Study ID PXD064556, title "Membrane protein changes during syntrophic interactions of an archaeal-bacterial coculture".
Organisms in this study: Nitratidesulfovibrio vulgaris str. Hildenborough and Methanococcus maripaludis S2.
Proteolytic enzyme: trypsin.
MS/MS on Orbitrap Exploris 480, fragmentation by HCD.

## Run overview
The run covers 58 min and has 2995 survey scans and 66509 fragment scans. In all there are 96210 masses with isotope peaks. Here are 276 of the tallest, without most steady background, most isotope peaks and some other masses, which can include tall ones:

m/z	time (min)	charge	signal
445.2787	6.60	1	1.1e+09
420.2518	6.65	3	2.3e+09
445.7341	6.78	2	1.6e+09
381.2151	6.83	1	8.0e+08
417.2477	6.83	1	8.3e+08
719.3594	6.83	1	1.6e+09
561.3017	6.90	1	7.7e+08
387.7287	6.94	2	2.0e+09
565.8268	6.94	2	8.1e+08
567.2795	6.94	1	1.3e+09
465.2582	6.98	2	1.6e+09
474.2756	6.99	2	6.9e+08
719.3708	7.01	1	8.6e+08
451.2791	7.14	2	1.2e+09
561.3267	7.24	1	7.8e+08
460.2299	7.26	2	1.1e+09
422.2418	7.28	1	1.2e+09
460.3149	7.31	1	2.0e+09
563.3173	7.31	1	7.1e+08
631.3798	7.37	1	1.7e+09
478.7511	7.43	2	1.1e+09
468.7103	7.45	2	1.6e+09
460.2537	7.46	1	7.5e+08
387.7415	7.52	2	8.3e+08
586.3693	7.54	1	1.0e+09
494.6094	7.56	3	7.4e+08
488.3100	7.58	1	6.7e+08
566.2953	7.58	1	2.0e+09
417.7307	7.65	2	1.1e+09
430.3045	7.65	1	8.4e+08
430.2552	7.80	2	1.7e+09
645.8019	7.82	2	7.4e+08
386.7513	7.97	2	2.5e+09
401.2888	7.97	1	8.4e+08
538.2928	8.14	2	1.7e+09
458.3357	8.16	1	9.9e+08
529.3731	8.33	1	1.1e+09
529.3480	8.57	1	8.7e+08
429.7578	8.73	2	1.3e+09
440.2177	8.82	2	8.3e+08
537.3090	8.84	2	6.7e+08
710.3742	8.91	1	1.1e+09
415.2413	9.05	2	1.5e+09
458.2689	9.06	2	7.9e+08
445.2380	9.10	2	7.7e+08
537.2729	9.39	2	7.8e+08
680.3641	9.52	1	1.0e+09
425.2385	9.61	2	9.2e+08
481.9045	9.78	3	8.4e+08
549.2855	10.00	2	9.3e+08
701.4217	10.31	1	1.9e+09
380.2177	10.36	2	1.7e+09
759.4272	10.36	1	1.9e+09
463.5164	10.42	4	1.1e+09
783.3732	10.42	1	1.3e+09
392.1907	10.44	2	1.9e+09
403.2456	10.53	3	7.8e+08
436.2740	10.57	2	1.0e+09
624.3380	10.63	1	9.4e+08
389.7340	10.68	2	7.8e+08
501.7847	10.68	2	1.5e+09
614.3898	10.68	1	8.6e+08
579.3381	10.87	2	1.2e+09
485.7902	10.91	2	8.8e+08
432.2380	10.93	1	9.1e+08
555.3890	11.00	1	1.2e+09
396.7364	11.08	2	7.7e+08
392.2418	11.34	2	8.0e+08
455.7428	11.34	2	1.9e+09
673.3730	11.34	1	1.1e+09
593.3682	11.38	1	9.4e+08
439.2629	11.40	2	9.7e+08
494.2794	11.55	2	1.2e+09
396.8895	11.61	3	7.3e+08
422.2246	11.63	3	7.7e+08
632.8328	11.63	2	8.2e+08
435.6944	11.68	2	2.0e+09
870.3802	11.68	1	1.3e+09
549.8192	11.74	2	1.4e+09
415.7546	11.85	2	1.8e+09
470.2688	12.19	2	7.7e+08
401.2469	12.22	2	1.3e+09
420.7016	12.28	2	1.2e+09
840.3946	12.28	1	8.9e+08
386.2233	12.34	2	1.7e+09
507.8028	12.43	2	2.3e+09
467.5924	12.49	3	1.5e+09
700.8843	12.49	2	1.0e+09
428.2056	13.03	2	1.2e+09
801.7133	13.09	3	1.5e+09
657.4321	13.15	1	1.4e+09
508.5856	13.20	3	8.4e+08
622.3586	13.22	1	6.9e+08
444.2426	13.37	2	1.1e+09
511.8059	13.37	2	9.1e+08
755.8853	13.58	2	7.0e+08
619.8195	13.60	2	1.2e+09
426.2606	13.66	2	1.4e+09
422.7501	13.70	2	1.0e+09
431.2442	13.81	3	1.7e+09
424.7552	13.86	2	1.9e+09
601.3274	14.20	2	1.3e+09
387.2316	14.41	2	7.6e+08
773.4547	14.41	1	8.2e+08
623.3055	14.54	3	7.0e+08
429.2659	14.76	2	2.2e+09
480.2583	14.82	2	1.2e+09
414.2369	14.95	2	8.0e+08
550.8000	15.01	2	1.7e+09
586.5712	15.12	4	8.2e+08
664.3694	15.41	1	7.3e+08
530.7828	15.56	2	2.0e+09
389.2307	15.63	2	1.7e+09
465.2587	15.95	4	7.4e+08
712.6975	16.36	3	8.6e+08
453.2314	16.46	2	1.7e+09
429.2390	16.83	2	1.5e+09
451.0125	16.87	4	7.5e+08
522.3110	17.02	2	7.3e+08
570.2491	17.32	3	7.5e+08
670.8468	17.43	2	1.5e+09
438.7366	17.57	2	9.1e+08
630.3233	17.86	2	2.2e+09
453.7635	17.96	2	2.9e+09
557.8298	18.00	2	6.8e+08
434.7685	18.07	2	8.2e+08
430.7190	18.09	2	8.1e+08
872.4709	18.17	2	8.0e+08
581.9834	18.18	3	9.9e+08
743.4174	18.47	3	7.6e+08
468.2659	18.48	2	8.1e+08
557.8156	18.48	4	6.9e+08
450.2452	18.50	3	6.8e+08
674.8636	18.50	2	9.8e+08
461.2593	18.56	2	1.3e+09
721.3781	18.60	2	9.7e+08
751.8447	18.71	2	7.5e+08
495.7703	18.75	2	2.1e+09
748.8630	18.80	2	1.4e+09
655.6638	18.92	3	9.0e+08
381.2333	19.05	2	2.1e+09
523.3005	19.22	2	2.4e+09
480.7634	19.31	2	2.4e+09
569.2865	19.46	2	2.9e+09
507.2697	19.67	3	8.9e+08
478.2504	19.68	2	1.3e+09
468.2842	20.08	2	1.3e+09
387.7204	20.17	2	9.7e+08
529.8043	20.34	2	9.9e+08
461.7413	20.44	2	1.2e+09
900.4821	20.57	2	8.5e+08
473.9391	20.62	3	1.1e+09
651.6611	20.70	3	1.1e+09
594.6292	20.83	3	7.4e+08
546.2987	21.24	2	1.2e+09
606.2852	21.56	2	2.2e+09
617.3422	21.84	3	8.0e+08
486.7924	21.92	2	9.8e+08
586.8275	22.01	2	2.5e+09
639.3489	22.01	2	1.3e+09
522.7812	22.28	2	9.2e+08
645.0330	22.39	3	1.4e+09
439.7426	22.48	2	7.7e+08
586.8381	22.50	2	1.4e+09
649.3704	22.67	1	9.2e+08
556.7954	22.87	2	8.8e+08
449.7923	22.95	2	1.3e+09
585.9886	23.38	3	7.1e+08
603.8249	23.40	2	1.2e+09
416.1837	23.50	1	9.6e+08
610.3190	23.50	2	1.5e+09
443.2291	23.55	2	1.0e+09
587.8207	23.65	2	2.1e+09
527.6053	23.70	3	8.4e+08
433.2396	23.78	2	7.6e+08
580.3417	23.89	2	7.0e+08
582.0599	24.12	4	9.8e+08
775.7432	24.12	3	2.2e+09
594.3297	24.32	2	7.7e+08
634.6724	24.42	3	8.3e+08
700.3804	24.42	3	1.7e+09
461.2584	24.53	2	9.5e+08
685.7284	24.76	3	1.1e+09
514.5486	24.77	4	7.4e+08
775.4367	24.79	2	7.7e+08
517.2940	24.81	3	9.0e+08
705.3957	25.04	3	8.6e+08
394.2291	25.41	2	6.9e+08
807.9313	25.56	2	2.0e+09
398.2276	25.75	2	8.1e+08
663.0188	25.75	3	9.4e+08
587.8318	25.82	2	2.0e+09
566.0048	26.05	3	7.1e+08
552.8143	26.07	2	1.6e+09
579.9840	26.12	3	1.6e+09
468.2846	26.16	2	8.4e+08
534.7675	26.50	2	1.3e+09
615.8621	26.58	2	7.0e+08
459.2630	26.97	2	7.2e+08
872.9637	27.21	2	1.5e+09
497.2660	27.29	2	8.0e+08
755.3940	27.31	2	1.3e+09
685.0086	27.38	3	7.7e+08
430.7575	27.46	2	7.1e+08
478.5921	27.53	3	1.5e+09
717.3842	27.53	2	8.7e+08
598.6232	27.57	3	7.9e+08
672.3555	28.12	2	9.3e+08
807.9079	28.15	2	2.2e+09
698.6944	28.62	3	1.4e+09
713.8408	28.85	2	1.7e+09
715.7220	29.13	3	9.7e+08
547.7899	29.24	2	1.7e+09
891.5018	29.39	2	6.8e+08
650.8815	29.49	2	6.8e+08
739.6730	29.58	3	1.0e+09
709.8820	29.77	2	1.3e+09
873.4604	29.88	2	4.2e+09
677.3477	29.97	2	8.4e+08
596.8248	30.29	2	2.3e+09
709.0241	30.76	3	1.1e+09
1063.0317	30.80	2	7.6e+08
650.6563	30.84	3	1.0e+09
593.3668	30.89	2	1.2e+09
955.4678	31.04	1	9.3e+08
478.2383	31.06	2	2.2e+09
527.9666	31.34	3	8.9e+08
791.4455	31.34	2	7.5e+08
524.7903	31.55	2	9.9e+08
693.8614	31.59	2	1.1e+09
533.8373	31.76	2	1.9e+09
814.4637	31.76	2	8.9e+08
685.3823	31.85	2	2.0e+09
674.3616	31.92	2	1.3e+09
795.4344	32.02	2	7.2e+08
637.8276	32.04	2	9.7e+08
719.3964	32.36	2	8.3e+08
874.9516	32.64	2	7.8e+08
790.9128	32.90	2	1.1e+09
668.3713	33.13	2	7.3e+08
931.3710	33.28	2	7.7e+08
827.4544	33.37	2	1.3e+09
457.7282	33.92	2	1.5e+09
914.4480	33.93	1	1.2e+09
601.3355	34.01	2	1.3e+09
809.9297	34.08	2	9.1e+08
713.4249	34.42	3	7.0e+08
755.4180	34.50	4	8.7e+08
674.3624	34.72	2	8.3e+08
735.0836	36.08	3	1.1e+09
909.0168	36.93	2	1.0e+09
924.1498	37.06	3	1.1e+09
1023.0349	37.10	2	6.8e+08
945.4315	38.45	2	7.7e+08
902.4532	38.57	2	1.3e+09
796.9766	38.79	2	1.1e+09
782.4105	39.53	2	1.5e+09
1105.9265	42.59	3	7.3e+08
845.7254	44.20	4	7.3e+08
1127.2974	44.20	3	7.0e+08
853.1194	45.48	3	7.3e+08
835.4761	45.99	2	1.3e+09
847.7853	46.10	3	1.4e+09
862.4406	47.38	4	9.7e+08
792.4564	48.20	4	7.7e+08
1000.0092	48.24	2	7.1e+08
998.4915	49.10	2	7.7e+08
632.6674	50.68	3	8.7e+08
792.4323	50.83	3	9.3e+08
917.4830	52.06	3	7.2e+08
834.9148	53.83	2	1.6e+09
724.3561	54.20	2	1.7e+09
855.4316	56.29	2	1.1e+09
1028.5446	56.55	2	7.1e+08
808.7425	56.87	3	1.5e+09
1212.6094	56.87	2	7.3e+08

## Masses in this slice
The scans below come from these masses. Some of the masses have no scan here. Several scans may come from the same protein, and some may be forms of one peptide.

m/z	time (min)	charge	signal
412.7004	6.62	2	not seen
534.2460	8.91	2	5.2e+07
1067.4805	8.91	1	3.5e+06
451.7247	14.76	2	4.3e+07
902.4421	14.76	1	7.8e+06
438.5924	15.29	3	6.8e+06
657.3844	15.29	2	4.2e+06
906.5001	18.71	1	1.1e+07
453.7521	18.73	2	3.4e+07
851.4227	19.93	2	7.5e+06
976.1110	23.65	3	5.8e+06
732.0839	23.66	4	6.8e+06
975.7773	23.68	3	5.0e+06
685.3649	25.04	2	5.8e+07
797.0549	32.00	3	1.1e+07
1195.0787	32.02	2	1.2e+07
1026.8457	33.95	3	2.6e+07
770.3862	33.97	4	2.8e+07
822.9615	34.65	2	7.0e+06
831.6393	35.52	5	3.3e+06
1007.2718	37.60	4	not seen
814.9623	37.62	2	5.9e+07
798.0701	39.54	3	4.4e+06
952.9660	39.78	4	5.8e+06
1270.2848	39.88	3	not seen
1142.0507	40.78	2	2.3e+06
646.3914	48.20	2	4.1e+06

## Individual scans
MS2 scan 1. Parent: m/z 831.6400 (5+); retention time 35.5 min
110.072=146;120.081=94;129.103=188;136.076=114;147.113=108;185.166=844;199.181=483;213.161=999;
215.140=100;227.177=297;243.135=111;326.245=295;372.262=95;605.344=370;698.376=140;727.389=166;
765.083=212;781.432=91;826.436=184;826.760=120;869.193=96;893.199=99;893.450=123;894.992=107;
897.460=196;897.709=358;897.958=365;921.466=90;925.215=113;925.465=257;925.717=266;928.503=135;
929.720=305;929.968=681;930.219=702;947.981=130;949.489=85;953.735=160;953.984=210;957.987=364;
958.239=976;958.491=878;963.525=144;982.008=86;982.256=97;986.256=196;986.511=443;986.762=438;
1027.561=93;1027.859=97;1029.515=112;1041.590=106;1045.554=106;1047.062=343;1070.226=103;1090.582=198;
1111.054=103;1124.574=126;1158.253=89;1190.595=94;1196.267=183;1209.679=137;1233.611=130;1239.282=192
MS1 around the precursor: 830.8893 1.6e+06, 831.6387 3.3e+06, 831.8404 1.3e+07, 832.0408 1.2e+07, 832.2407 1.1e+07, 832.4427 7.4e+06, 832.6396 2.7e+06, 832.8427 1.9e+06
Peptide: VLILENTYQTTERDEFIYHELISHPALFTHGNPKK, fairly confident, 90%
Assigned peaks: 213.161 = b2, 185.166 = a2, 605.344 = y11(2+), 326.245 = b3, 1239.282 = y31(3+), 129.103 = y1-H2O, 1196.267 = y30(3+), 110.072 = imm. H, 963.525 = y17(2+), 1209.679 = y11, 928.503 = y8, 1124.574 = y28(3+), 136.076 = imm. Y, 147.113 = y1, 894.992 = y16(2+), 1041.590 = y9, 372.262 = y3, 120.081 = imm. F, 781.432 = y7, 1158.253 = y29(3+)

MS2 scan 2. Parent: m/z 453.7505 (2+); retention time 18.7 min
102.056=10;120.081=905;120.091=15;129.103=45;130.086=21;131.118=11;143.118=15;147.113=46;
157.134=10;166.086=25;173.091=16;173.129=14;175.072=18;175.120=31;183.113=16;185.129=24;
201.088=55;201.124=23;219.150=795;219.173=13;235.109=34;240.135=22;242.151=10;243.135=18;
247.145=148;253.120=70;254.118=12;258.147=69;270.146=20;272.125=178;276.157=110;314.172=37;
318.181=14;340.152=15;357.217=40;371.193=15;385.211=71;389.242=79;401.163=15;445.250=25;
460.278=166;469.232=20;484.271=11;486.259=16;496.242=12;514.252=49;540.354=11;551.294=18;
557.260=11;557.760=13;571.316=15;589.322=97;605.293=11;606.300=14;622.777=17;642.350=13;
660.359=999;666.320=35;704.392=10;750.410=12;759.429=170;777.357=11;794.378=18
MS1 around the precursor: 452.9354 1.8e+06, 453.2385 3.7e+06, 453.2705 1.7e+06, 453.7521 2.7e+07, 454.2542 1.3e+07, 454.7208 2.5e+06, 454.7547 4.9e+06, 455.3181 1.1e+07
Peptide: FVAEALEK, confident, 99%
Assigned peaks: 660.359 = y6, 120.081 = imm. F, 219.150 = a2, 272.125 = internal-AEA, 759.429 = y7, 460.278 = y4, 247.145 = b2, 276.157 = y2, 589.322 = y5, 389.242 = y3, 385.211 = internal-AEAL, 258.147 = y2-H2O, 201.088 = internal-AE, 147.113 = y1, 129.103 = y1-H2O, 314.172 = internal-EAL, 185.129 = internal-AL, 130.086 = y1-NH3, 243.135 = internal-LE, 173.091 = internal-AE-CO, 571.316 = y5-H2O, 371.193 = internal-VAEA, 318.181 = b3, 642.350 = y6-H2O, 157.134 = internal-AL-CO, 102.056 = imm. E

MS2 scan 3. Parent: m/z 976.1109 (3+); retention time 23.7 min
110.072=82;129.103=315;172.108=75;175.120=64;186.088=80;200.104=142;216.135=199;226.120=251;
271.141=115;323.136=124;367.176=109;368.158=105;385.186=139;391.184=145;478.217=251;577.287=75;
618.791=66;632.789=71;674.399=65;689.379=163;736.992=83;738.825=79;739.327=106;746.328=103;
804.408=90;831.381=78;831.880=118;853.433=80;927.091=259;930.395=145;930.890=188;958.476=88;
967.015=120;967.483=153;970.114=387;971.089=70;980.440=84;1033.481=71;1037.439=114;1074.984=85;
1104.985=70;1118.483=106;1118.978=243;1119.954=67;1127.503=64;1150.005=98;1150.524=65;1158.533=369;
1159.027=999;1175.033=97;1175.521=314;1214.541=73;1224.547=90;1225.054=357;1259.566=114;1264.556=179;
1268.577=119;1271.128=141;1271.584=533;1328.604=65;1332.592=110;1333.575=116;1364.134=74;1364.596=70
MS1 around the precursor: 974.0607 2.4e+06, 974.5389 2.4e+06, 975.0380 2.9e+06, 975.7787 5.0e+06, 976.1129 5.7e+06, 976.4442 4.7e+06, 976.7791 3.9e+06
Peptide: VMEDVHREMHPDMHDVGGYLVSKDE selected as M+1, fairly confident, 90%
Assigned peaks: 970.114 = precursor-NH3(3+), 1225.054 = b21(2+) M+1, 478.217 = y4, 1118.978 = b19(2+) M+1, 930.890 = b15(2+) M+1, 1264.556 = b10, 967.483 = y9, 391.184 = y3, 930.395 = b15(2+), 831.880 = y15(2+) M+1, 1259.566 = b22-NH3(2+), 1118.483 = b19(2+), 739.327 = b12(2+) M+1, 1175.033 = b20(2+), 1224.547 = b21(2+), 110.072 = imm. H, 853.433 = y7, 738.825 = b12(2+), 831.381 = y15(2+), 577.287 = y5, 632.789 = b10(2+), 1127.503 = b9

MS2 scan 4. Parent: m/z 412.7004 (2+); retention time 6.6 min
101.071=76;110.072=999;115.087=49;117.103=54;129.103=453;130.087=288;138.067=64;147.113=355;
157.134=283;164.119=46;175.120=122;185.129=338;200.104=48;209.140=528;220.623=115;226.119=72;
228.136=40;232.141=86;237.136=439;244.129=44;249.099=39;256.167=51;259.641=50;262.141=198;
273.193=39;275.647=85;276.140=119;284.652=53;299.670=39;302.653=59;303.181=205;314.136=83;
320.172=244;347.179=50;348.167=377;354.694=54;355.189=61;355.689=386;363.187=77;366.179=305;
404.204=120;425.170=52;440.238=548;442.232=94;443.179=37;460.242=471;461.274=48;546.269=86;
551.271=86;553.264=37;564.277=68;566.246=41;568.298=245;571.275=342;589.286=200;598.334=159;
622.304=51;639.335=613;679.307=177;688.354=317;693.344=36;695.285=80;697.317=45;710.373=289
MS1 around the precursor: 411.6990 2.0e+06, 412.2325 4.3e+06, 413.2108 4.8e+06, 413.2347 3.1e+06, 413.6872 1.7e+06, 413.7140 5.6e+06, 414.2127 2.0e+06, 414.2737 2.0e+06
Peptide: no reliable match
Several fragments fit a peptide of similar m/z: HVEPTDK, 2+, precursor 413.21. Ions: 147.113 = y1, 237.136 = b2, 262.141 = y2, 363.187 = y3, 366.179 = b3, 460.242 = y4, 564.277 = b5, 589.286 = y5, 679.307 = b6, 688.354 = y6

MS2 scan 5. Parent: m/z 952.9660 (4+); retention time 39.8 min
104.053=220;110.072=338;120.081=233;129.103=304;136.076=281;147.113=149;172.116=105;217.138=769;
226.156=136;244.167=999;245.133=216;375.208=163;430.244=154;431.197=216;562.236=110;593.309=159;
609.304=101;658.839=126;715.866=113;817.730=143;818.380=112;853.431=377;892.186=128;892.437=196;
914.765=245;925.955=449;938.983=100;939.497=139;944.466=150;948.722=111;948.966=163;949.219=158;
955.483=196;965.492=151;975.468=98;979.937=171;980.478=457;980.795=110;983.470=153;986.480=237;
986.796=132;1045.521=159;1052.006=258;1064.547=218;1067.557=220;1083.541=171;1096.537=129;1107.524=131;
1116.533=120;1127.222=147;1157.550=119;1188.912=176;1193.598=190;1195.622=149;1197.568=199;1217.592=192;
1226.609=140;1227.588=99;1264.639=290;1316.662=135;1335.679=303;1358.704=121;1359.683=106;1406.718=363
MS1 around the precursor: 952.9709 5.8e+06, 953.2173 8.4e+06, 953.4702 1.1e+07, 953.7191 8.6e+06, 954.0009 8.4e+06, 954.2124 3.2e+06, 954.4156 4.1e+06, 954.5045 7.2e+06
Peptide: MIGEMLGKDIEVVYQHDPNSGHYQITPYAFMPK, confident, 99%
Assigned peaks: 244.167 = y2, 217.138 = a2, 925.955 = y16(2+), 853.431 = y7, 110.072 = imm. H, 129.103 = y1-H2O, 136.076 = imm. Y, 1052.006 = y18(2+), 914.765 = b24(3+), 120.081 = imm. F, 104.053 = imm. M, 1067.557 = y9, 245.133 = b2, 431.197 = b4, 1197.568 = y20(2+), 1217.592 = b11, 1188.912 = y31(3+), 375.208 = y3, 948.966 = precursor-NH3(4+) M+1, 593.309 = y5, 1045.521 = y27(3+), 949.219 = precursor-NH3(4+) M+2, 983.470 = y17(2+), 1195.622 = y10, 147.113 = y1, 817.730 = b22(3+), 1226.609 = y32(3+), 226.156 = y2-H2O, 1316.662 = b12, 1107.524 = y19-NH3(2+), 1096.537 = b29(3+), 658.839 = b12(2+), 1358.704 = y11, 1157.550 = b21(2+), 948.722 = precursor-NH3(4+), 562.236 = b5, 609.304 = b11(2+), 975.468 = b9

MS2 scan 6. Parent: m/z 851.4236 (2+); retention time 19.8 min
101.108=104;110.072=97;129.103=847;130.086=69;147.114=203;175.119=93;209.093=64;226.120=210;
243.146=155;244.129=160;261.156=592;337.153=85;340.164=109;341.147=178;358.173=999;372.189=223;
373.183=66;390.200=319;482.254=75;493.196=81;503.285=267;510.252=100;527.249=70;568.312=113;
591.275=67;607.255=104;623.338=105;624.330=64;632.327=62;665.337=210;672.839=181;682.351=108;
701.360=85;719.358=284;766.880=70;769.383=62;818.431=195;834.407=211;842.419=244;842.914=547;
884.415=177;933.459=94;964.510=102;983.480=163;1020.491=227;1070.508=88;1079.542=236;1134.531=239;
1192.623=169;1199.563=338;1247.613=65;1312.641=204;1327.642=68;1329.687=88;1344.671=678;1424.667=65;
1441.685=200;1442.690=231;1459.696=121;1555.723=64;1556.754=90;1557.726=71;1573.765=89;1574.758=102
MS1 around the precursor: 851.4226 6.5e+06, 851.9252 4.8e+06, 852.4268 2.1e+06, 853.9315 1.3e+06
Peptide: KNDPLNSDVSEIENK, confident, 99%
Assigned peaks: 358.173 = b3, 129.103 = y1-H2O, 1344.671 = y12, 261.156 = y2, 842.914 = precursor-NH3(2+), 1199.563 = b11, 390.200 = y3, 719.358 = y6, 503.285 = y4, 842.419 = precursor-H2O(2+), 1134.531 = y10, 1442.690 = b13 M+1, 1020.491 = y9, 372.189 = y3-H2O, 226.120 = b2-NH3, 1312.641 = b12, 147.114 = y1, 1441.685 = b13, 818.431 = y7, 672.839 = y12(2+), 341.147 = b3-NH3, 884.415 = b8, 983.480 = b9, 244.129 = y2-NH3, 243.146 = b2, 1459.696 = y13, 568.312 = b5, 340.164 = b3-H2O, 682.351 = b6, 101.108 = a1, 933.459 = y8, 1070.508 = b10, 527.249 = b10-NH3(2+), 130.086 = y1-NH3, 1327.642 = y12-NH3, 591.275 = b11-H2O(2+), 1424.667 = b13-NH3, 1247.613 = y11, 1555.723 = b14, 632.327 = y5, 769.383 = b7

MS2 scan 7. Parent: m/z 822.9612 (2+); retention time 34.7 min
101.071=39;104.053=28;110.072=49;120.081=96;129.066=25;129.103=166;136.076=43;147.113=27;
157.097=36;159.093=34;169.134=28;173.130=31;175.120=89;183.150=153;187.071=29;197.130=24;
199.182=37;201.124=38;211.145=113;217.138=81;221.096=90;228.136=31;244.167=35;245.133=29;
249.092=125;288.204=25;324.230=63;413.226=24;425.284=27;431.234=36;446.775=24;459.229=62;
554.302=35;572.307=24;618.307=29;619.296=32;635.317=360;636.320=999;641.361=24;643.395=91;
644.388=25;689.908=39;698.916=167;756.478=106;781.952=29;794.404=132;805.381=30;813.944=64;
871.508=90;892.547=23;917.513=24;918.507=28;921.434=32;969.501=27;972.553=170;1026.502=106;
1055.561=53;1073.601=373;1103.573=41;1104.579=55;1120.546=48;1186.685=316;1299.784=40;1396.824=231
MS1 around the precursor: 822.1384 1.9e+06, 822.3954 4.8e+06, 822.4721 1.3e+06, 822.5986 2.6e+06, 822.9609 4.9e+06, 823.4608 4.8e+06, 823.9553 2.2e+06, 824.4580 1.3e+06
Peptide: M(+15.99)TPILTTDLGQGILR, confident, 99%
Assigned peaks: 1073.601 = y10, 1186.685 = y11, 1396.824 = y13, 972.553 = y9, 698.916 = y13(2+), 249.092 = b2, 756.478 = y7, 643.395 = y6, 221.096 = a2, 871.508 = y8, 175.120 = y1, 813.944 = precursor-H2O(2+), 324.230 = internal-PIL, 459.229 = b4, 1299.784 = y12, 101.071 = imm. Q, 689.908 = y13-H2O(2+), 431.234 = a4, 554.302 = b5-H2O, 104.053 = imm. M, 288.204 = y2

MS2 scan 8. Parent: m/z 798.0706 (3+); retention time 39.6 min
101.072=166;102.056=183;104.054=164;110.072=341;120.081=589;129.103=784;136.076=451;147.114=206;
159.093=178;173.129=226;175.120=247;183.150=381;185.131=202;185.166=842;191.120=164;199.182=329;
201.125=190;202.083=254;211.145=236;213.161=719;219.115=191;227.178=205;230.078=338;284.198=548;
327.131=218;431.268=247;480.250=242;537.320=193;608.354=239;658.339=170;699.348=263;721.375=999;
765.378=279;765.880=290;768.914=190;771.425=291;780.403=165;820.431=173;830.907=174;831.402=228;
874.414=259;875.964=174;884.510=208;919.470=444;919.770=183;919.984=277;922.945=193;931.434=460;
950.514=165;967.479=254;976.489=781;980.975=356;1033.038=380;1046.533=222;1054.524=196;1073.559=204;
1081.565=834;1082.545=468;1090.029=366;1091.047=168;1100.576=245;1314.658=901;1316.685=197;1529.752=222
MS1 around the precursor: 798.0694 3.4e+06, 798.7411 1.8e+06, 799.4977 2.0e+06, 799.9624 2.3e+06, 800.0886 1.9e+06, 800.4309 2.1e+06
Peptide: NDPLNSDVSEIENKLKDMTTK selected as M+1, fairly confident, 90%
Assigned peaks: 721.375 = y19(3+), 1081.565 = y19(2+), 129.103 = y1-H2O, 976.489 = y17(2+), 919.470 = y16(2+), 1033.038 = y18(2+), 230.078 = b2, 967.479 = y17-H2O(2+), 202.083 = a2, 480.250 = y4, 327.131 = b3, 147.114 = y1, 768.914 = y13(2+), 102.056 = imm. E, 875.964 = y15(2+), 104.054 = imm. M

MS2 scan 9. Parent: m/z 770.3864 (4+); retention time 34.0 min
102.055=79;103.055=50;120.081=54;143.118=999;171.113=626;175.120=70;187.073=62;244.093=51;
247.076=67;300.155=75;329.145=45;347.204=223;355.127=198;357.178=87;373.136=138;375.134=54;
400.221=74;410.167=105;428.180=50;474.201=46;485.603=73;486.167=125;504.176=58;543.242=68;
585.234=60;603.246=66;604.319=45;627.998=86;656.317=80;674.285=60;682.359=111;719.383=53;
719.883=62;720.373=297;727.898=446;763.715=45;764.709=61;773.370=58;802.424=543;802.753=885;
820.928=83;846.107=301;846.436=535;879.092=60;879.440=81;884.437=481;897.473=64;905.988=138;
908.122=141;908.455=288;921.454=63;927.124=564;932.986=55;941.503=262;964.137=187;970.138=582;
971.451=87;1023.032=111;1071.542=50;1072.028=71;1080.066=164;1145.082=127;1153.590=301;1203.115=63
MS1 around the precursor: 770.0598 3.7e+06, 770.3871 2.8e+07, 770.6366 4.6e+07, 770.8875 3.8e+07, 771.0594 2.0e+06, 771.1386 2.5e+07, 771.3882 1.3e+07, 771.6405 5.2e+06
Peptide: AVEGADMVFNYAGIADIGEANRRPVDTAR, confident, 99%
Assigned peaks: 143.118 = a2, 802.753 = y22(3+) M+1, 171.113 = b2, 970.138 = y27(3+), 927.124 = y26(3+), 802.424 = y22(3+), 846.436 = y23(3+) M+1, 884.437 = y24(3+), 727.898 = y13(2+), 1153.590 = y21(2+), 846.107 = y23(3+), 720.373 = y20(3+), 908.455 = y25(3+) M+1, 941.503 = y18(2+), 347.204 = y3, 1080.066 = y20(2+), 908.122 = y25(3+), 905.988 = y17(2+), 373.136 = internal-EGAD, 1145.082 = y21-NH3(2+), 682.359 = y19(3+), 1023.032 = y19(2+), 357.178 = b4, 627.998 = y18(3+), 820.928 = y15(2+), 102.055 = imm. E, 300.155 = b3, 485.603 = y13(3+), 175.120 = y1, 543.242 = b6, 247.076 = internal-DM, 897.473 = y17-NH3(2+), 1203.115 = y22(2+), 719.883 = y13-NH3(2+) M+1, 187.073 = internal-EG, 674.285 = b7, 932.986 = y18-NH3(2+), 120.081 = imm. F, 375.134 = internal-GADM, 719.383 = y13-NH3(2+), 244.093 = internal-GAD, 1071.542 = y20-NH3(2+), 604.319 = y17(3+)

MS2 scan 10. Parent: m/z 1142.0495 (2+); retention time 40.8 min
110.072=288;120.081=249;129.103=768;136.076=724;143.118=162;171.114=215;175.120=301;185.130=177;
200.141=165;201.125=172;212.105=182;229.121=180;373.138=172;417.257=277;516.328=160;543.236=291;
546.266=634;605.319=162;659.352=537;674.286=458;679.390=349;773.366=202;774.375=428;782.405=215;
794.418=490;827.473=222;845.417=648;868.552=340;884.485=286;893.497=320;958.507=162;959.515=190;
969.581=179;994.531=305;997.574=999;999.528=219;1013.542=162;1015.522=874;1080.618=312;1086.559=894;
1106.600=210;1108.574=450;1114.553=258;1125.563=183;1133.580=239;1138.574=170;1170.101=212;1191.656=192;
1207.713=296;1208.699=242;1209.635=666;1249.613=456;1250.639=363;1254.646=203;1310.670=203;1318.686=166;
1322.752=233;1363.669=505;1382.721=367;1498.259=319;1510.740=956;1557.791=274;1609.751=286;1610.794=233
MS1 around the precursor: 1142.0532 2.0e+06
Relative to scan 9, the neutral mass is about 795.43 Da lighter. Recurring here: that scan's b2, b7 and y1.
Peptide: AVEGADMVFNYAGIADIGEANR, confident, 99%
Assigned peaks: 1510.740 = y14, 1086.559 = y11, 1015.522 = y10, 136.076 = imm. Y, 845.417 = y8, 546.266 = y5, 659.352 = y6, 1363.669 = y13, 674.286 = b7, 1249.613 = y12, 774.375 = y7, 175.120 = y1, 120.081 = imm. F, 171.114 = b2, 959.515 = y9 M+1, 373.138 = internal-EGAD, 958.507 = y9, 143.118 = a2

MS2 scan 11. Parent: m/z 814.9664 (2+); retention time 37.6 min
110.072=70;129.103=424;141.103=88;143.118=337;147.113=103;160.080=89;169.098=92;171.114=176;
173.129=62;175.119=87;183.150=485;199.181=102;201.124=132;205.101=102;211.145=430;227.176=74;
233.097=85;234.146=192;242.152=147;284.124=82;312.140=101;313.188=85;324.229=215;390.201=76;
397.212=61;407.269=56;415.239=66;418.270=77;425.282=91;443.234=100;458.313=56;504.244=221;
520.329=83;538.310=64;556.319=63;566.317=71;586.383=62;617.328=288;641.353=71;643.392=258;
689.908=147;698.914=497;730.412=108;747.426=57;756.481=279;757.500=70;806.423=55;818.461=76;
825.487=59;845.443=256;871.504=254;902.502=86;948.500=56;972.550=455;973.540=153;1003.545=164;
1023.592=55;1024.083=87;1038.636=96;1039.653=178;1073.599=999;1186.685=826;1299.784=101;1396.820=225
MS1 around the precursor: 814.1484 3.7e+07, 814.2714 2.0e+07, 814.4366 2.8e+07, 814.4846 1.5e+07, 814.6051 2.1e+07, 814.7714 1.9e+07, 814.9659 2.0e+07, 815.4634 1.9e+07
Against scan 7, the neutral mass is about 15.99 Da lighter. Recurring here: that scan's y6, y7, y8, y9, y10, y11, y13 and y13(2+). Moved by the same mass: scan 7's b2 to 233.097, b4 to 443.234.
Peptide: MTPILTTDLGQGILR, fairly confident, 90%
Assigned peaks: 1073.599 = y10, 1186.685 = y11, 698.914 = y13(2+), 183.150 = internal-PI-CO, 972.550 = y9, 211.145 = internal-PI, 143.118 = internal-LG-CO, 756.481 = y7, 643.392 = y6, 871.504 = y8, 1396.820 = y13, 324.229 = internal-PIL, 171.114 = internal-LG, 689.908 = y13-H2O(2+), 205.101 = a2, 199.181 = internal-IL-CO, 312.140 = b3-H2O, 443.234 = b4, 175.119 = y1, 233.097 = b2, 227.176 = internal-IL, 641.353 = internal-PILTTD, 415.239 = a4, 538.310 = b5-H2O, 556.319 = b5, 458.313 = y4

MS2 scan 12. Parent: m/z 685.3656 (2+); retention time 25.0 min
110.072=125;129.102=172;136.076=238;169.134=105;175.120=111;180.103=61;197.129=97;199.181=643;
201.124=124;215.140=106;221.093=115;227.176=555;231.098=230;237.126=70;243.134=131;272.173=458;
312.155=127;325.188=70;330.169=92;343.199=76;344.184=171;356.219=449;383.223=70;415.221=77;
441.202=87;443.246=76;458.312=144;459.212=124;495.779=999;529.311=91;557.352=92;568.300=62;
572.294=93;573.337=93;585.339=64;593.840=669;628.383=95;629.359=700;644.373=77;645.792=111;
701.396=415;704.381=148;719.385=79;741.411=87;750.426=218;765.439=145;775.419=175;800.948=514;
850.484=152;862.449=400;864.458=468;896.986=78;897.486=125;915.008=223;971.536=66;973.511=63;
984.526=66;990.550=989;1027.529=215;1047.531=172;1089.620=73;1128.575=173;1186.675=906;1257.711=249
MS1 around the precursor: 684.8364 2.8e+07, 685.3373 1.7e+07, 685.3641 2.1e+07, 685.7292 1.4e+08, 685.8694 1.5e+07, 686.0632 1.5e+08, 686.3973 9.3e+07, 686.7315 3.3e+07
Peptide: GAITYYGSPTALR, fairly confident, 90%
Assigned peaks: 864.458 = y8, 701.396 = y7, 136.076 = imm. Y, 1027.529 = y9, 1128.575 = y10, 175.120 = y1, 644.373 = y6, 343.199 = b4, 325.188 = b4-H2O
Probable co-eluting peptide: LLEVTEIAPVPQHVKEPR, 3+, precursor 685.73. Ions: 227.176 = b2, 272.173 = y2, 356.219 = b3, 529.311 = y4, 628.383 = y5, 765.439 = y6, 990.550 = y8, 1089.620 = y9, 1186.675 = y10, 1257.711 = y11

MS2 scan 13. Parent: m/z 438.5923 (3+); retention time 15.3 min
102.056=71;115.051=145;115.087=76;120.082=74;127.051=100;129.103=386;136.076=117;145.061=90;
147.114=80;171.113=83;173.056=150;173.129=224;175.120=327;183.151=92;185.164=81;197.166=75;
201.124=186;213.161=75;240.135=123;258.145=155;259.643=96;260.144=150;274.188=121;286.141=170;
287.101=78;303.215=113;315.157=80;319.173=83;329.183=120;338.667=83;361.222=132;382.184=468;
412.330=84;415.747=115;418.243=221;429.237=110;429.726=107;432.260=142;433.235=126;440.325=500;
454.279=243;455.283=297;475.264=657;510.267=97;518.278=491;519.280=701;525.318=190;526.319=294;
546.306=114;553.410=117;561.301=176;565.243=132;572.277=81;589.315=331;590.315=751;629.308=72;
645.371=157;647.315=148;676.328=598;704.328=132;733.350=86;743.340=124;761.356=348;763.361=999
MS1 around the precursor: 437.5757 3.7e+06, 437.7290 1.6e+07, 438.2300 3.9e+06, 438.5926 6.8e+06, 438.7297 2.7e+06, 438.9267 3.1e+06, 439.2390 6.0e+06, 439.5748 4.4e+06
Peptide: KVLVIGGGDGGSVR, confident, 99%
Assigned peaks: 475.264 = y5, 440.325 = b4, 761.356 = y9, 175.120 = y1, 418.243 = y4, 647.315 = y7, 361.222 = y3, 704.328 = y8, 743.340 = y9-H2O, 274.188 = y2, 553.410 = b5, 412.330 = a4, 572.277 = y6-H2O, 315.157 = y7-H2O(2+), 287.101 = internal-GGGD, 629.308 = y7-H2O
Probable co-eluting peptide: QEDIGKVNLGSR, 3+, precursor 439.24. Ions: 319.173 = y3, 432.260 = y4, 546.306 = y5, 645.371 = y6

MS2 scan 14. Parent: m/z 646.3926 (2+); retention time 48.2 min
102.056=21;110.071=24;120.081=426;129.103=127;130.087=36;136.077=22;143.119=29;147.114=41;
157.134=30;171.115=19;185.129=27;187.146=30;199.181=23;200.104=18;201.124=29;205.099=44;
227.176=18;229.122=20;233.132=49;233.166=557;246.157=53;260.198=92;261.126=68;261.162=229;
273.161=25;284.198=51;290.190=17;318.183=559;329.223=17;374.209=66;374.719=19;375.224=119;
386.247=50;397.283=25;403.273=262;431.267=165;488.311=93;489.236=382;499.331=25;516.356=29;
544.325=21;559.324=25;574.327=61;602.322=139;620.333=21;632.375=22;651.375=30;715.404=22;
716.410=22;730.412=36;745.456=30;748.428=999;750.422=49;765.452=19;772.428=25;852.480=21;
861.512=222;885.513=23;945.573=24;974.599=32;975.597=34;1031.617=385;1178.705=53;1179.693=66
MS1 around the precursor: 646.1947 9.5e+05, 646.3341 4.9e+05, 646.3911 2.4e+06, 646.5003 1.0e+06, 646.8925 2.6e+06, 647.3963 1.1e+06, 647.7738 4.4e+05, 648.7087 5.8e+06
Peptide: LFGLIPYLDIK, confident, 99%
Assigned peaks: 748.428 = y6, 318.183 = b3, 233.166 = a2, 120.081 = imm. F, 1031.617 = y9, 489.236 = internal-PYLD, 403.273 = a4, 261.162 = b2, 861.512 = y7, 431.267 = b4, 602.322 = internal-PYLDI, 129.103 = y1-H2O, 375.224 = y3, 488.311 = y4, 260.198 = y2, 261.126 = internal-PY, 374.209 = internal-IPY, 284.198 = internal-GLI, 233.132 = internal-PY-CO, 205.099 = internal-FG, 147.114 = y1, 730.412 = y6-H2O, 130.087 = y1-NH3, 975.597 = y8 M+1, 974.599 = y8, 651.375 = y5, 201.124 = internal-LD-CO, 143.119 = internal-GL-CO, 199.181 = internal-LI-CO, 136.077 = imm. Y, 229.122 = internal-LD, 374.719 = y6(2+), 171.115 = internal-GL, 227.176 = internal-LI, 290.190 = a3

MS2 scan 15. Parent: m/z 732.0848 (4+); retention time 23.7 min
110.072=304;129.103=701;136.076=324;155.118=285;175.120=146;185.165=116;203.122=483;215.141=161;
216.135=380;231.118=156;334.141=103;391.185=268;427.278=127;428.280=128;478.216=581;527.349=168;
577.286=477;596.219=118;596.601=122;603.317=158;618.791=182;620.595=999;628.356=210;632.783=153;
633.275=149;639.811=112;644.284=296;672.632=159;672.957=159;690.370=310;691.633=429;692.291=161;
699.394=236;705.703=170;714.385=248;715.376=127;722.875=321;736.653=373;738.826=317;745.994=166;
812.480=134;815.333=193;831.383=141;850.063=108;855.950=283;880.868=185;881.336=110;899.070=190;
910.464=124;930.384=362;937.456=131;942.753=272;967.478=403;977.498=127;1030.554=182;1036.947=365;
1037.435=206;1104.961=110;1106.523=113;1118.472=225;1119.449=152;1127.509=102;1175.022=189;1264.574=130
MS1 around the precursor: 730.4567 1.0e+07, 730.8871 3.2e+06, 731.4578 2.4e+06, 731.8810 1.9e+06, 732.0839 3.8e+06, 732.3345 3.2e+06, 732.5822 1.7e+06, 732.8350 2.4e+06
Peptide: VMEDVHREMHPDMHDVGGYLVSKDE, confident, 99%
Assigned peaks: 620.595 = b15(3+), 478.216 = y4, 203.122 = a2, 577.286 = y5, 691.633 = b18(3+), 967.478 = y9, 216.135 = internal-SK, 1036.947 = b18(2+), 930.384 = b15(2+), 136.076 = imm. Y, 738.826 = b12(2+), 690.370 = y6, 110.072 = imm. H, 942.753 = y24(3+), 391.185 = y3, 1118.472 = b19(2+), 899.070 = y23(3+), 1175.022 = b20(2+), 745.994 = b19(3+), 672.632 = b17(3+), 231.118 = b2, 632.783 = b10(2+), 831.383 = y15(2+), 1264.574 = b10, 910.464 = y8, 596.219 = internal-PDMHD, 1127.509 = b9

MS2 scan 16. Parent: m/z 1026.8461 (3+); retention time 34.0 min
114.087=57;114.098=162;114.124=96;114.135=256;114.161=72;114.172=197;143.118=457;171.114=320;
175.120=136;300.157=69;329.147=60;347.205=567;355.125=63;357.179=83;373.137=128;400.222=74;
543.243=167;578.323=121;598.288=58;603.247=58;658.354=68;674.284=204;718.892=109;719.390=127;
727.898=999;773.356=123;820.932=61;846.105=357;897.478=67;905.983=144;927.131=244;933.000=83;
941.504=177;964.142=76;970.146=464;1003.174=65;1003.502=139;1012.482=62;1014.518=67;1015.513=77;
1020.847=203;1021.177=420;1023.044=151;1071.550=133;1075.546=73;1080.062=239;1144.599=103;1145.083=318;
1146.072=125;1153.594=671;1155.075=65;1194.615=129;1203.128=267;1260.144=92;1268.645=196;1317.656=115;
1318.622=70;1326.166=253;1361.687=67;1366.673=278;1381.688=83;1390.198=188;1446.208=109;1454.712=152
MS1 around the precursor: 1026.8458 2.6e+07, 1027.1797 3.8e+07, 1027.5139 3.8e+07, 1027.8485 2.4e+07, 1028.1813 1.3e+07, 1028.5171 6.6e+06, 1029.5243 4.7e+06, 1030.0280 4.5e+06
Same neutral mass as scan 9, in a different charge state and at about the same time. The peaks in common include scan 9's y17(2+), y18(2+), y19(2+), y20(2+), y21(2+), y22(2+), y26(3+) and y27(3+).
Peptide: AVEGADMVFNYAGIADIGEANRRPVDTAR, confident, 99%
Assigned peaks: 727.898 = y13(2+), 1153.594 = y21(2+), 347.205 = y3, 970.146 = y27(3+), 143.118 = a2, 1021.177 = precursor-NH3(3+), 171.114 = b2, 1145.083 = y21-NH3(2+), 1366.673 = b26(2+), 1203.128 = y22(2+), 1326.166 = y24(2+), 927.131 = y26(3+), 1080.062 = y20(2+), 674.284 = b7, 1020.847 = precursor-H2O(3+), 1268.645 = y23(2+), 1390.198 = y26(2+), 941.504 = y18(2+), 543.243 = b6, 1454.712 = y27(2+), 1023.044 = y19(2+), 905.983 = y17(2+), 1003.502 = y28(3+) M+1, 175.120 = y1, 1071.550 = y20-NH3(2+), 1194.615 = y22-NH3(2+), 373.137 = internal-EGAD, 719.390 = y13-NH3(2+), 773.356 = b8, 578.323 = y10(2+), 1317.656 = y24-NH3(2+), 1446.208 = y27-NH3(2+), 718.892 = y13-H2O(2+), 1144.599 = y21-H2O(2+), 1260.144 = y23-NH3(2+), 357.179 = b4, 1381.688 = y26-NH3(2+), 933.000 = y18-NH3(2+), 300.157 = b3, 658.354 = y6, 1014.518 = y19-NH3(2+), 897.478 = y17-NH3(2+), 1361.687 = y25(2+), 1003.174 = y28(3+), 820.932 = y15(2+)

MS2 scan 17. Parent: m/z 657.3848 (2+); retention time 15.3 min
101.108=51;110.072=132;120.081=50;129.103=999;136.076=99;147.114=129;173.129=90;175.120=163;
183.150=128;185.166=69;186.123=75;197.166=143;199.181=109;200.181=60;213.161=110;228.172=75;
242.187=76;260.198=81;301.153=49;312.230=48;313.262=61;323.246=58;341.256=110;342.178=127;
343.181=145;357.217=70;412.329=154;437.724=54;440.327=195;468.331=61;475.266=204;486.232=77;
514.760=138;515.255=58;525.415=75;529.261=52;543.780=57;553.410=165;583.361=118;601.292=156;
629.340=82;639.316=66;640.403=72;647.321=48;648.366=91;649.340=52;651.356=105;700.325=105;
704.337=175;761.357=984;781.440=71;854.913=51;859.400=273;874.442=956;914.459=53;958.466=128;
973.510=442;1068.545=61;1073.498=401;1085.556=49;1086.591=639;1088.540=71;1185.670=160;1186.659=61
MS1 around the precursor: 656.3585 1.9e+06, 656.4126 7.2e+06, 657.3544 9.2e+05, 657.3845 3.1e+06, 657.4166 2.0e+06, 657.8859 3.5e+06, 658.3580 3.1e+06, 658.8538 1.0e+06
Same neutral mass as scan 13, in a different charge state and at about the same time. The peaks in common include that scan's b4, b5, y1, y5, y7, y8 and y9.
Peptide: KVLVIGGGDGGSVR, confident, 99%
Assigned peaks: 761.357 = y9, 874.442 = y10, 1086.591 = y12, 973.510 = y11, 475.266 = y5, 440.327 = b4, 704.337 = y8, 553.410 = b5, 175.120 = y1, 1185.670 = y13, 412.329 = a4, 213.161 = internal-VL, 341.256 = b3, 228.172 = b2, 525.415 = a5, 185.166 = internal-VL-CO, 313.262 = a3, 323.246 = b3-H2O, 437.724 = y10(2+), 101.108 = a1, 301.153 = internal-GGSV, 312.230 = internal-VLV, 647.321 = y7
Probable co-eluting peptide: LKDVGYEYATR, 2+, precursor 657.84. Ions: 242.187 = b2, 357.217 = b3, 639.316 = y5, 859.400 = y7, 958.466 = y8, 1073.498 = y9

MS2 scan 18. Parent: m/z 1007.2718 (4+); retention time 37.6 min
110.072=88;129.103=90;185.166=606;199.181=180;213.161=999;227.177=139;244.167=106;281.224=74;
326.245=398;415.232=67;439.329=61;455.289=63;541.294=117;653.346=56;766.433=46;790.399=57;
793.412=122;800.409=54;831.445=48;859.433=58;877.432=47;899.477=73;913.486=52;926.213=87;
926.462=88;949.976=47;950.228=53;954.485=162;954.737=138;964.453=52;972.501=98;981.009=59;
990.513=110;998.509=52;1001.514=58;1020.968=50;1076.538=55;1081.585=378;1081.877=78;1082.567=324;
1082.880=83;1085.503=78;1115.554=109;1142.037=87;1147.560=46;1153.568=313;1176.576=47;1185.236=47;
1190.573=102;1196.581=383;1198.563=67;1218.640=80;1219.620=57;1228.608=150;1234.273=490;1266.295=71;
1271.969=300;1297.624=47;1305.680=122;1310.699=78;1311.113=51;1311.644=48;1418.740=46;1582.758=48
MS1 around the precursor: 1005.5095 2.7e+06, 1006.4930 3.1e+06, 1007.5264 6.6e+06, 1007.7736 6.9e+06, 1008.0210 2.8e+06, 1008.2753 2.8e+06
Compared with scan 1, the neutral mass is about 128.11 Da lighter. The peaks in common include that scan's b2 and b3. Shifted by that mass, divided by the ion's charge: that scan's y8 to 800.409 (y7 here), y9 to 913.486 (y8 here), y11 to 1081.585 (y10 here), y11(2+) to 541.294 (y10(2+) here), y17(2+) to 899.477 (y16(2+) here).
Peptide: VLILENTYQTTERDEFIYHELISHPALFTHGNPK, confident, 99%
Assigned peaks: 213.161 = b2, 185.166 = a2, 1234.273 = y31(3+), 326.245 = b3, 1196.581 = y30(3+), 1081.585 = y10, 1153.568 = y29(3+), 1271.969 = y32(3+), 199.181 = internal-LI-CO, 227.177 = internal-LI, 1305.680 = y12, 541.294 = y10(2+), 1115.554 = y28(3+), 244.167 = y2, 972.501 = y17-NH3(2+), 129.103 = y1-H2O, 110.072 = imm. H, 1218.640 = y11, 1081.877 = y27(3+), 899.477 = y16(2+), 415.232 = y4, 439.329 = b4, 981.009 = y17(2+), 653.346 = y6, 800.409 = y7, 913.486 = y8, 766.433 = y14(2+)

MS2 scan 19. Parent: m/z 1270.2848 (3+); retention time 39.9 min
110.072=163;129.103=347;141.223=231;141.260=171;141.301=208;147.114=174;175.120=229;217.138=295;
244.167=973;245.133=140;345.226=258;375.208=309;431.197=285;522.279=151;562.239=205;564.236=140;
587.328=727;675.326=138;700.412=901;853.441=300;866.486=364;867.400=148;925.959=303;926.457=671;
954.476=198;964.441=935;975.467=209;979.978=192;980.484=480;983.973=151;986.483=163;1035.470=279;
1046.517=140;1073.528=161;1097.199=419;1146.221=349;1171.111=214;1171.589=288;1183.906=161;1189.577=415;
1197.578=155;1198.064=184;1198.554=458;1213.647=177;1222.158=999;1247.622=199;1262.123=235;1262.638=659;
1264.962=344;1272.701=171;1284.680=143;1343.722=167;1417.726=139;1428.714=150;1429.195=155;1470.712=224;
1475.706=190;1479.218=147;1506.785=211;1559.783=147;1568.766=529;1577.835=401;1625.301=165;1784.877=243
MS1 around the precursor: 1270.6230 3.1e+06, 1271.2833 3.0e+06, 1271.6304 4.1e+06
The same neutral mass as scan 5, at another charge and at about the same time. The peaks in common include scan 5's b5, b9, y1, y2, y3, y7, y16(2+) and y20(2+).
Peptide: MIGEMLGKDIEVVYQHDPNSGHYQITPYAFMPK, fairly confident, 90%
Assigned peaks: 244.167 = y2, 129.103 = y1-H2O, 375.208 = y3, 925.959 = y16(2+), 853.441 = y7, 217.138 = a2, 431.197 = b4, 975.467 = b9, 562.239 = b5, 954.476 = y8, 979.978 = b17(2+), 147.114 = y1, 110.072 = imm. H, 1197.578 = y20(2+), 522.279 = y4, 245.133 = b2, 675.326 = b6

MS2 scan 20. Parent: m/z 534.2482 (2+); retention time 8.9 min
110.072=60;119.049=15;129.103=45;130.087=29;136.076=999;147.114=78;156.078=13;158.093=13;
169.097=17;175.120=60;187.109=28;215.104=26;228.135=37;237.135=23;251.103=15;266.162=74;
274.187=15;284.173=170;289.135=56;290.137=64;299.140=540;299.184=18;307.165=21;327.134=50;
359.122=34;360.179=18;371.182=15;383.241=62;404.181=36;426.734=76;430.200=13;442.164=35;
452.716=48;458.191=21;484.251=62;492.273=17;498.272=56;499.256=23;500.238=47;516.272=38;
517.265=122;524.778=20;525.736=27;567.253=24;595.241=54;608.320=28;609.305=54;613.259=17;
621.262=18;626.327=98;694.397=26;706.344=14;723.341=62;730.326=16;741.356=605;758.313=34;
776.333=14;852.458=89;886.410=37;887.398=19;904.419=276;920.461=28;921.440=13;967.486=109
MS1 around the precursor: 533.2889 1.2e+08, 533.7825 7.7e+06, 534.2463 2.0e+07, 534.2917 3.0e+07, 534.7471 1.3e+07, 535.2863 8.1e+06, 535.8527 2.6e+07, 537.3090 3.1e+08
Peptide: YYDQDVHK, confident, 99%
Assigned peaks: 136.076 = imm. Y, 741.356 = y6, 299.140 = a2, 904.419 = y7, 284.173 = y2, 626.327 = y5, 147.114 = y1, 266.162 = y2-H2O, 723.341 = y6-H2O, 383.241 = y3, 110.072 = imm. H, 498.272 = y4, 609.305 = y5-NH3, 327.134 = b2, 452.716 = y7(2+), 129.103 = y1-H2O, 886.410 = y7-H2O, 442.164 = b3, 359.122 = internal-DQD, 130.087 = y1-NH3, 187.109 = internal-DV-CO, 608.320 = y5-H2O, 525.736 = precursor-NH3(2+), 215.104 = internal-DV, 237.135 = internal-VH, 458.191 = internal-DQDV, 887.398 = y7-NH3, 371.182 = y6(2+)

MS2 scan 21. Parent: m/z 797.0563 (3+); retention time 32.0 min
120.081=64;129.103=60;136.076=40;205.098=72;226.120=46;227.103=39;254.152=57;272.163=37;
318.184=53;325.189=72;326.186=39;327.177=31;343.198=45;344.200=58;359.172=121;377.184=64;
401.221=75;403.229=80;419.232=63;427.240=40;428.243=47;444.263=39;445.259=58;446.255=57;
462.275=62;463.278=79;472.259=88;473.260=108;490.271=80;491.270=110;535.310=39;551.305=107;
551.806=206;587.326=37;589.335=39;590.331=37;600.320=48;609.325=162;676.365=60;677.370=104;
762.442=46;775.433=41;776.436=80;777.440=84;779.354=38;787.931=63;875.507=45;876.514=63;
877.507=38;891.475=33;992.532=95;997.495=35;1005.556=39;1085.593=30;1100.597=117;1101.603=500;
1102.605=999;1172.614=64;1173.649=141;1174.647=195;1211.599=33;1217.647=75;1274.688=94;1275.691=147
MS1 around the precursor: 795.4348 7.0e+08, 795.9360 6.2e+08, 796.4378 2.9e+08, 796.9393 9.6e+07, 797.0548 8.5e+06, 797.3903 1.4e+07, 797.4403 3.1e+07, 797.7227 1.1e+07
Peptide: MKFDAWYTEPQTENLSLSTK, fairly confident, 90%
Assigned peaks: 609.325 = y11(2+), 992.532 = y9, 1217.647 = y11, 120.081 = imm. F, 129.103 = y1-H2O, 600.320 = y11-H2O(2+), 762.442 = y7, 136.076 = imm. Y, 535.310 = y5, 779.354 = b6, 891.475 = y8

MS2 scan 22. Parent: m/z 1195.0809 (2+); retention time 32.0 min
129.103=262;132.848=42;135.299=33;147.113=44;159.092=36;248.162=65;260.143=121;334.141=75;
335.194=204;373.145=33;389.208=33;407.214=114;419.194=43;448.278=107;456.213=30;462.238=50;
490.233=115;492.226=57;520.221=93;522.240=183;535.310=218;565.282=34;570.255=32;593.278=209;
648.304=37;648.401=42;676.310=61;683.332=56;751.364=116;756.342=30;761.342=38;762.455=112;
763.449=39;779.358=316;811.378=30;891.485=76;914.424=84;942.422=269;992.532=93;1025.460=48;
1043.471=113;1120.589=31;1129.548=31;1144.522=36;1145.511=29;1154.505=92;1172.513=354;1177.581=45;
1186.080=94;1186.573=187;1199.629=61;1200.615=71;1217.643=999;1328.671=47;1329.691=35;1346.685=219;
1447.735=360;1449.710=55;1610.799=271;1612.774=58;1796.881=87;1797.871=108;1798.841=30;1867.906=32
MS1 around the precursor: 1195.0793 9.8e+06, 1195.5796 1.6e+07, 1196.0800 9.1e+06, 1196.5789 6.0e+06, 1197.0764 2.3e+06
The same neutral mass as scan 21, at another charge and at about the same time. Recurring here: that scan's b6, y5, y8, y9 and y11.
Peptide: MKFDAWYTEPQTENLSLSTK, confident, 99%
Assigned peaks: 1217.643 = y11, 1447.735 = y13, 1172.513 = b9, 779.358 = b6, 1610.799 = y14, 942.422 = b7, 129.103 = y1-H2O, 1346.685 = y12, 535.310 = y5, 593.278 = b5, 335.194 = y3, 1186.573 = precursor-NH3(2+), 522.240 = b4, 260.143 = b2, 751.364 = a6, 407.214 = b3, 1043.471 = b8, 1797.871 = y15 M+1, 448.278 = y4, 1186.080 = precursor-H2O(2+), 520.221 = internal-FDAW, 992.532 = y9, 1154.505 = b9-H2O, 1796.881 = y15, 914.424 = a7, 891.485 = y8, 334.141 = internal-FDA, 1200.615 = y11-NH3, 248.162 = y2, 1199.629 = y11-H2O, 462.238 = internal-KFDA, 1025.460 = b8-H2O, 1328.671 = y12-H2O, 147.113 = y1, 648.401 = y6, 761.342 = b6-H2O, 159.092 = imm. W, 1144.522 = a9, 565.282 = a5, 389.208 = internal-SLST, 1867.906 = y16, 570.255 = internal-PQTEN, 1120.589 = y10, 1129.548 = y19(2+), 456.213 = internal-TEPQ

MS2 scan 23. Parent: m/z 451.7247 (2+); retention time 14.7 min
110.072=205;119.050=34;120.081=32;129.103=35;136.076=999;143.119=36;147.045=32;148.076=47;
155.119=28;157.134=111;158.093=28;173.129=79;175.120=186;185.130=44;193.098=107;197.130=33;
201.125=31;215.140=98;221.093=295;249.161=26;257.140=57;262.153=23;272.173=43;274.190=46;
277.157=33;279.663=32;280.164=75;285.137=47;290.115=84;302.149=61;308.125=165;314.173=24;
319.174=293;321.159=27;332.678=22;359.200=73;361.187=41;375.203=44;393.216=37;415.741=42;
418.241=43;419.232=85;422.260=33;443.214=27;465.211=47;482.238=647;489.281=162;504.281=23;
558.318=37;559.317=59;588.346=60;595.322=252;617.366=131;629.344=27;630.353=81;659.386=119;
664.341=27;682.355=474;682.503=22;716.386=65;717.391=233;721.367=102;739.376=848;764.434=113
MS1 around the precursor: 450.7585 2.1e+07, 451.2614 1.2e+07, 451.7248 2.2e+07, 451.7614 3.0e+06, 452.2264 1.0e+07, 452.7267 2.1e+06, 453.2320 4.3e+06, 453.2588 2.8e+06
Peptide: YGSLYGSR, confident, 99%
Assigned peaks: 136.076 = imm. Y, 739.376 = y7, 482.238 = y4, 682.355 = y6, 221.093 = b2, 319.174 = y3, 595.322 = y5, 175.120 = y1, 308.125 = b3, 193.098 = a2, 721.367 = y7-H2O, 290.115 = b3-H2O, 173.129 = internal-SL-CO, 302.149 = y3-NH3, 465.211 = y4-NH3, 361.187 = y7-H2O(2+), 277.157 = internal-LY, 201.125 = internal-SL, 158.093 = y1-NH3, 664.341 = y6-H2O, 443.214 = precursor-NH3(2+), 249.161 = internal-LY-CO, 262.153 = y2, 332.678 = y6-H2O(2+)
Probable co-eluting peptide: EIAVAVGSR, 2+, precursor 451.26. Ions: 314.173 = b3, 418.241 = y4, 489.281 = y5, 588.346 = y6, 659.386 = y7

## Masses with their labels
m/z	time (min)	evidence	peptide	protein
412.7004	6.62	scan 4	unknown	-
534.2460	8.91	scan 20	YYDQDVHK	speE
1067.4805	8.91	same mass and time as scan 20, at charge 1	YYDQDVHK	speE
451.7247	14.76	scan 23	YGSLYGSR	NAD-dependent epimerase/dehydratase family protein (Q72F72)
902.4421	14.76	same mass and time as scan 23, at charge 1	YGSLYGSR	NAD-dependent epimerase/dehydratase family protein (Q72F72)
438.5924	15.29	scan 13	KVLVIGGGDGGSVR	speE
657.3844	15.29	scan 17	KVLVIGGGDGGSVR	speE
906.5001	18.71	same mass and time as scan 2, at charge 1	FVAEALEK	NAD-dependent epimerase/dehydratase family protein (Q72F72)
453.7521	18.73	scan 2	FVAEALEK	NAD-dependent epimerase/dehydratase family protein (Q72F72)
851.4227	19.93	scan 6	KNDPLNSDVSEIENK	speE
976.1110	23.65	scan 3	VMEDVHREMHPDMHDVGGYLVSKDE selected as M+1	NAD-dependent epimerase/dehydratase family protein (Q72F72)
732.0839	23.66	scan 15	VMEDVHREMHPDMHDVGGYLVSKDE	NAD-dependent epimerase/dehydratase family protein (Q72F72)
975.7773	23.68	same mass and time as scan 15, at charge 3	VMEDVHREMHPDMHDVGGYLVSKDE	NAD-dependent epimerase/dehydratase family protein (Q72F72)
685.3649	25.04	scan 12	GAITYYGSPTALR	NAD-dependent epimerase/dehydratase family protein (Q72F72)
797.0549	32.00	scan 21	MKFDAWYTEPQTENLSLSTK	speE
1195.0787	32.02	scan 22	MKFDAWYTEPQTENLSLSTK	speE
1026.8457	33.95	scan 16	AVEGADMVFNYAGIADIGEANRRPVDTAR	NAD-dependent epimerase/dehydratase family protein (Q72F72)
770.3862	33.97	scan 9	AVEGADMVFNYAGIADIGEANRRPVDTAR	NAD-dependent epimerase/dehydratase family protein (Q72F72)
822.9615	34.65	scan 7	M(+15.99)TPILTTDLGQGILR	NAD-dependent epimerase/dehydratase family protein (Q72F72)
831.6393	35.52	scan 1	VLILENTYQTTERDEFIYHELISHPALFTHGNPKK	speE
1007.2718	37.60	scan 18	VLILENTYQTTERDEFIYHELISHPALFTHGNPK	speE
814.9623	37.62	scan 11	MTPILTTDLGQGILR	NAD-dependent epimerase/dehydratase family protein (Q72F72)
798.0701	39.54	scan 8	NDPLNSDVSEIENKLKDMTTK selected as M+1	speE
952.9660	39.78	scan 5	MIGEMLGKDIEVVYQHDPNSGHYQITPYAFMPK	NAD-dependent epimerase/dehydratase family protein (Q72F72)
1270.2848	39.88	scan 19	MIGEMLGKDIEVVYQHDPNSGHYQITPYAFMPK	NAD-dependent epimerase/dehydratase family protein (Q72F72)
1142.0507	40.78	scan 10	AVEGADMVFNYAGIADIGEANR	NAD-dependent epimerase/dehydratase family protein (Q72F72)
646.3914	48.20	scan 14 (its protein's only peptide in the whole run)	LFGLIPYLDIK	Uncharacterized protein (Q72EZ8) (rests on one peptide)

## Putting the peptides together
- Scans 1, 6, 8, 13, 17, 18, 20, 21 and 22: 7 peptides of Polyamine aminopropyltransferase (speE, Q6LWX0, Methanococcus maripaludis). These scans cover residues 1-20, 46-93 and 239-268 of its 280 residues.
- Scans 2, 3, 5, 7, 9, 10, 11, 12, 15, 16, 19 and 23: 8 peptides of NAD-dependent epimerase/dehydratase family protein (DVU_0342, Q72F72, Nitratidesulfovibrio vulgaris). These scans cover residues 58-86, 150-157, 167-187, 228-260 and 265-304 of its 304 residues.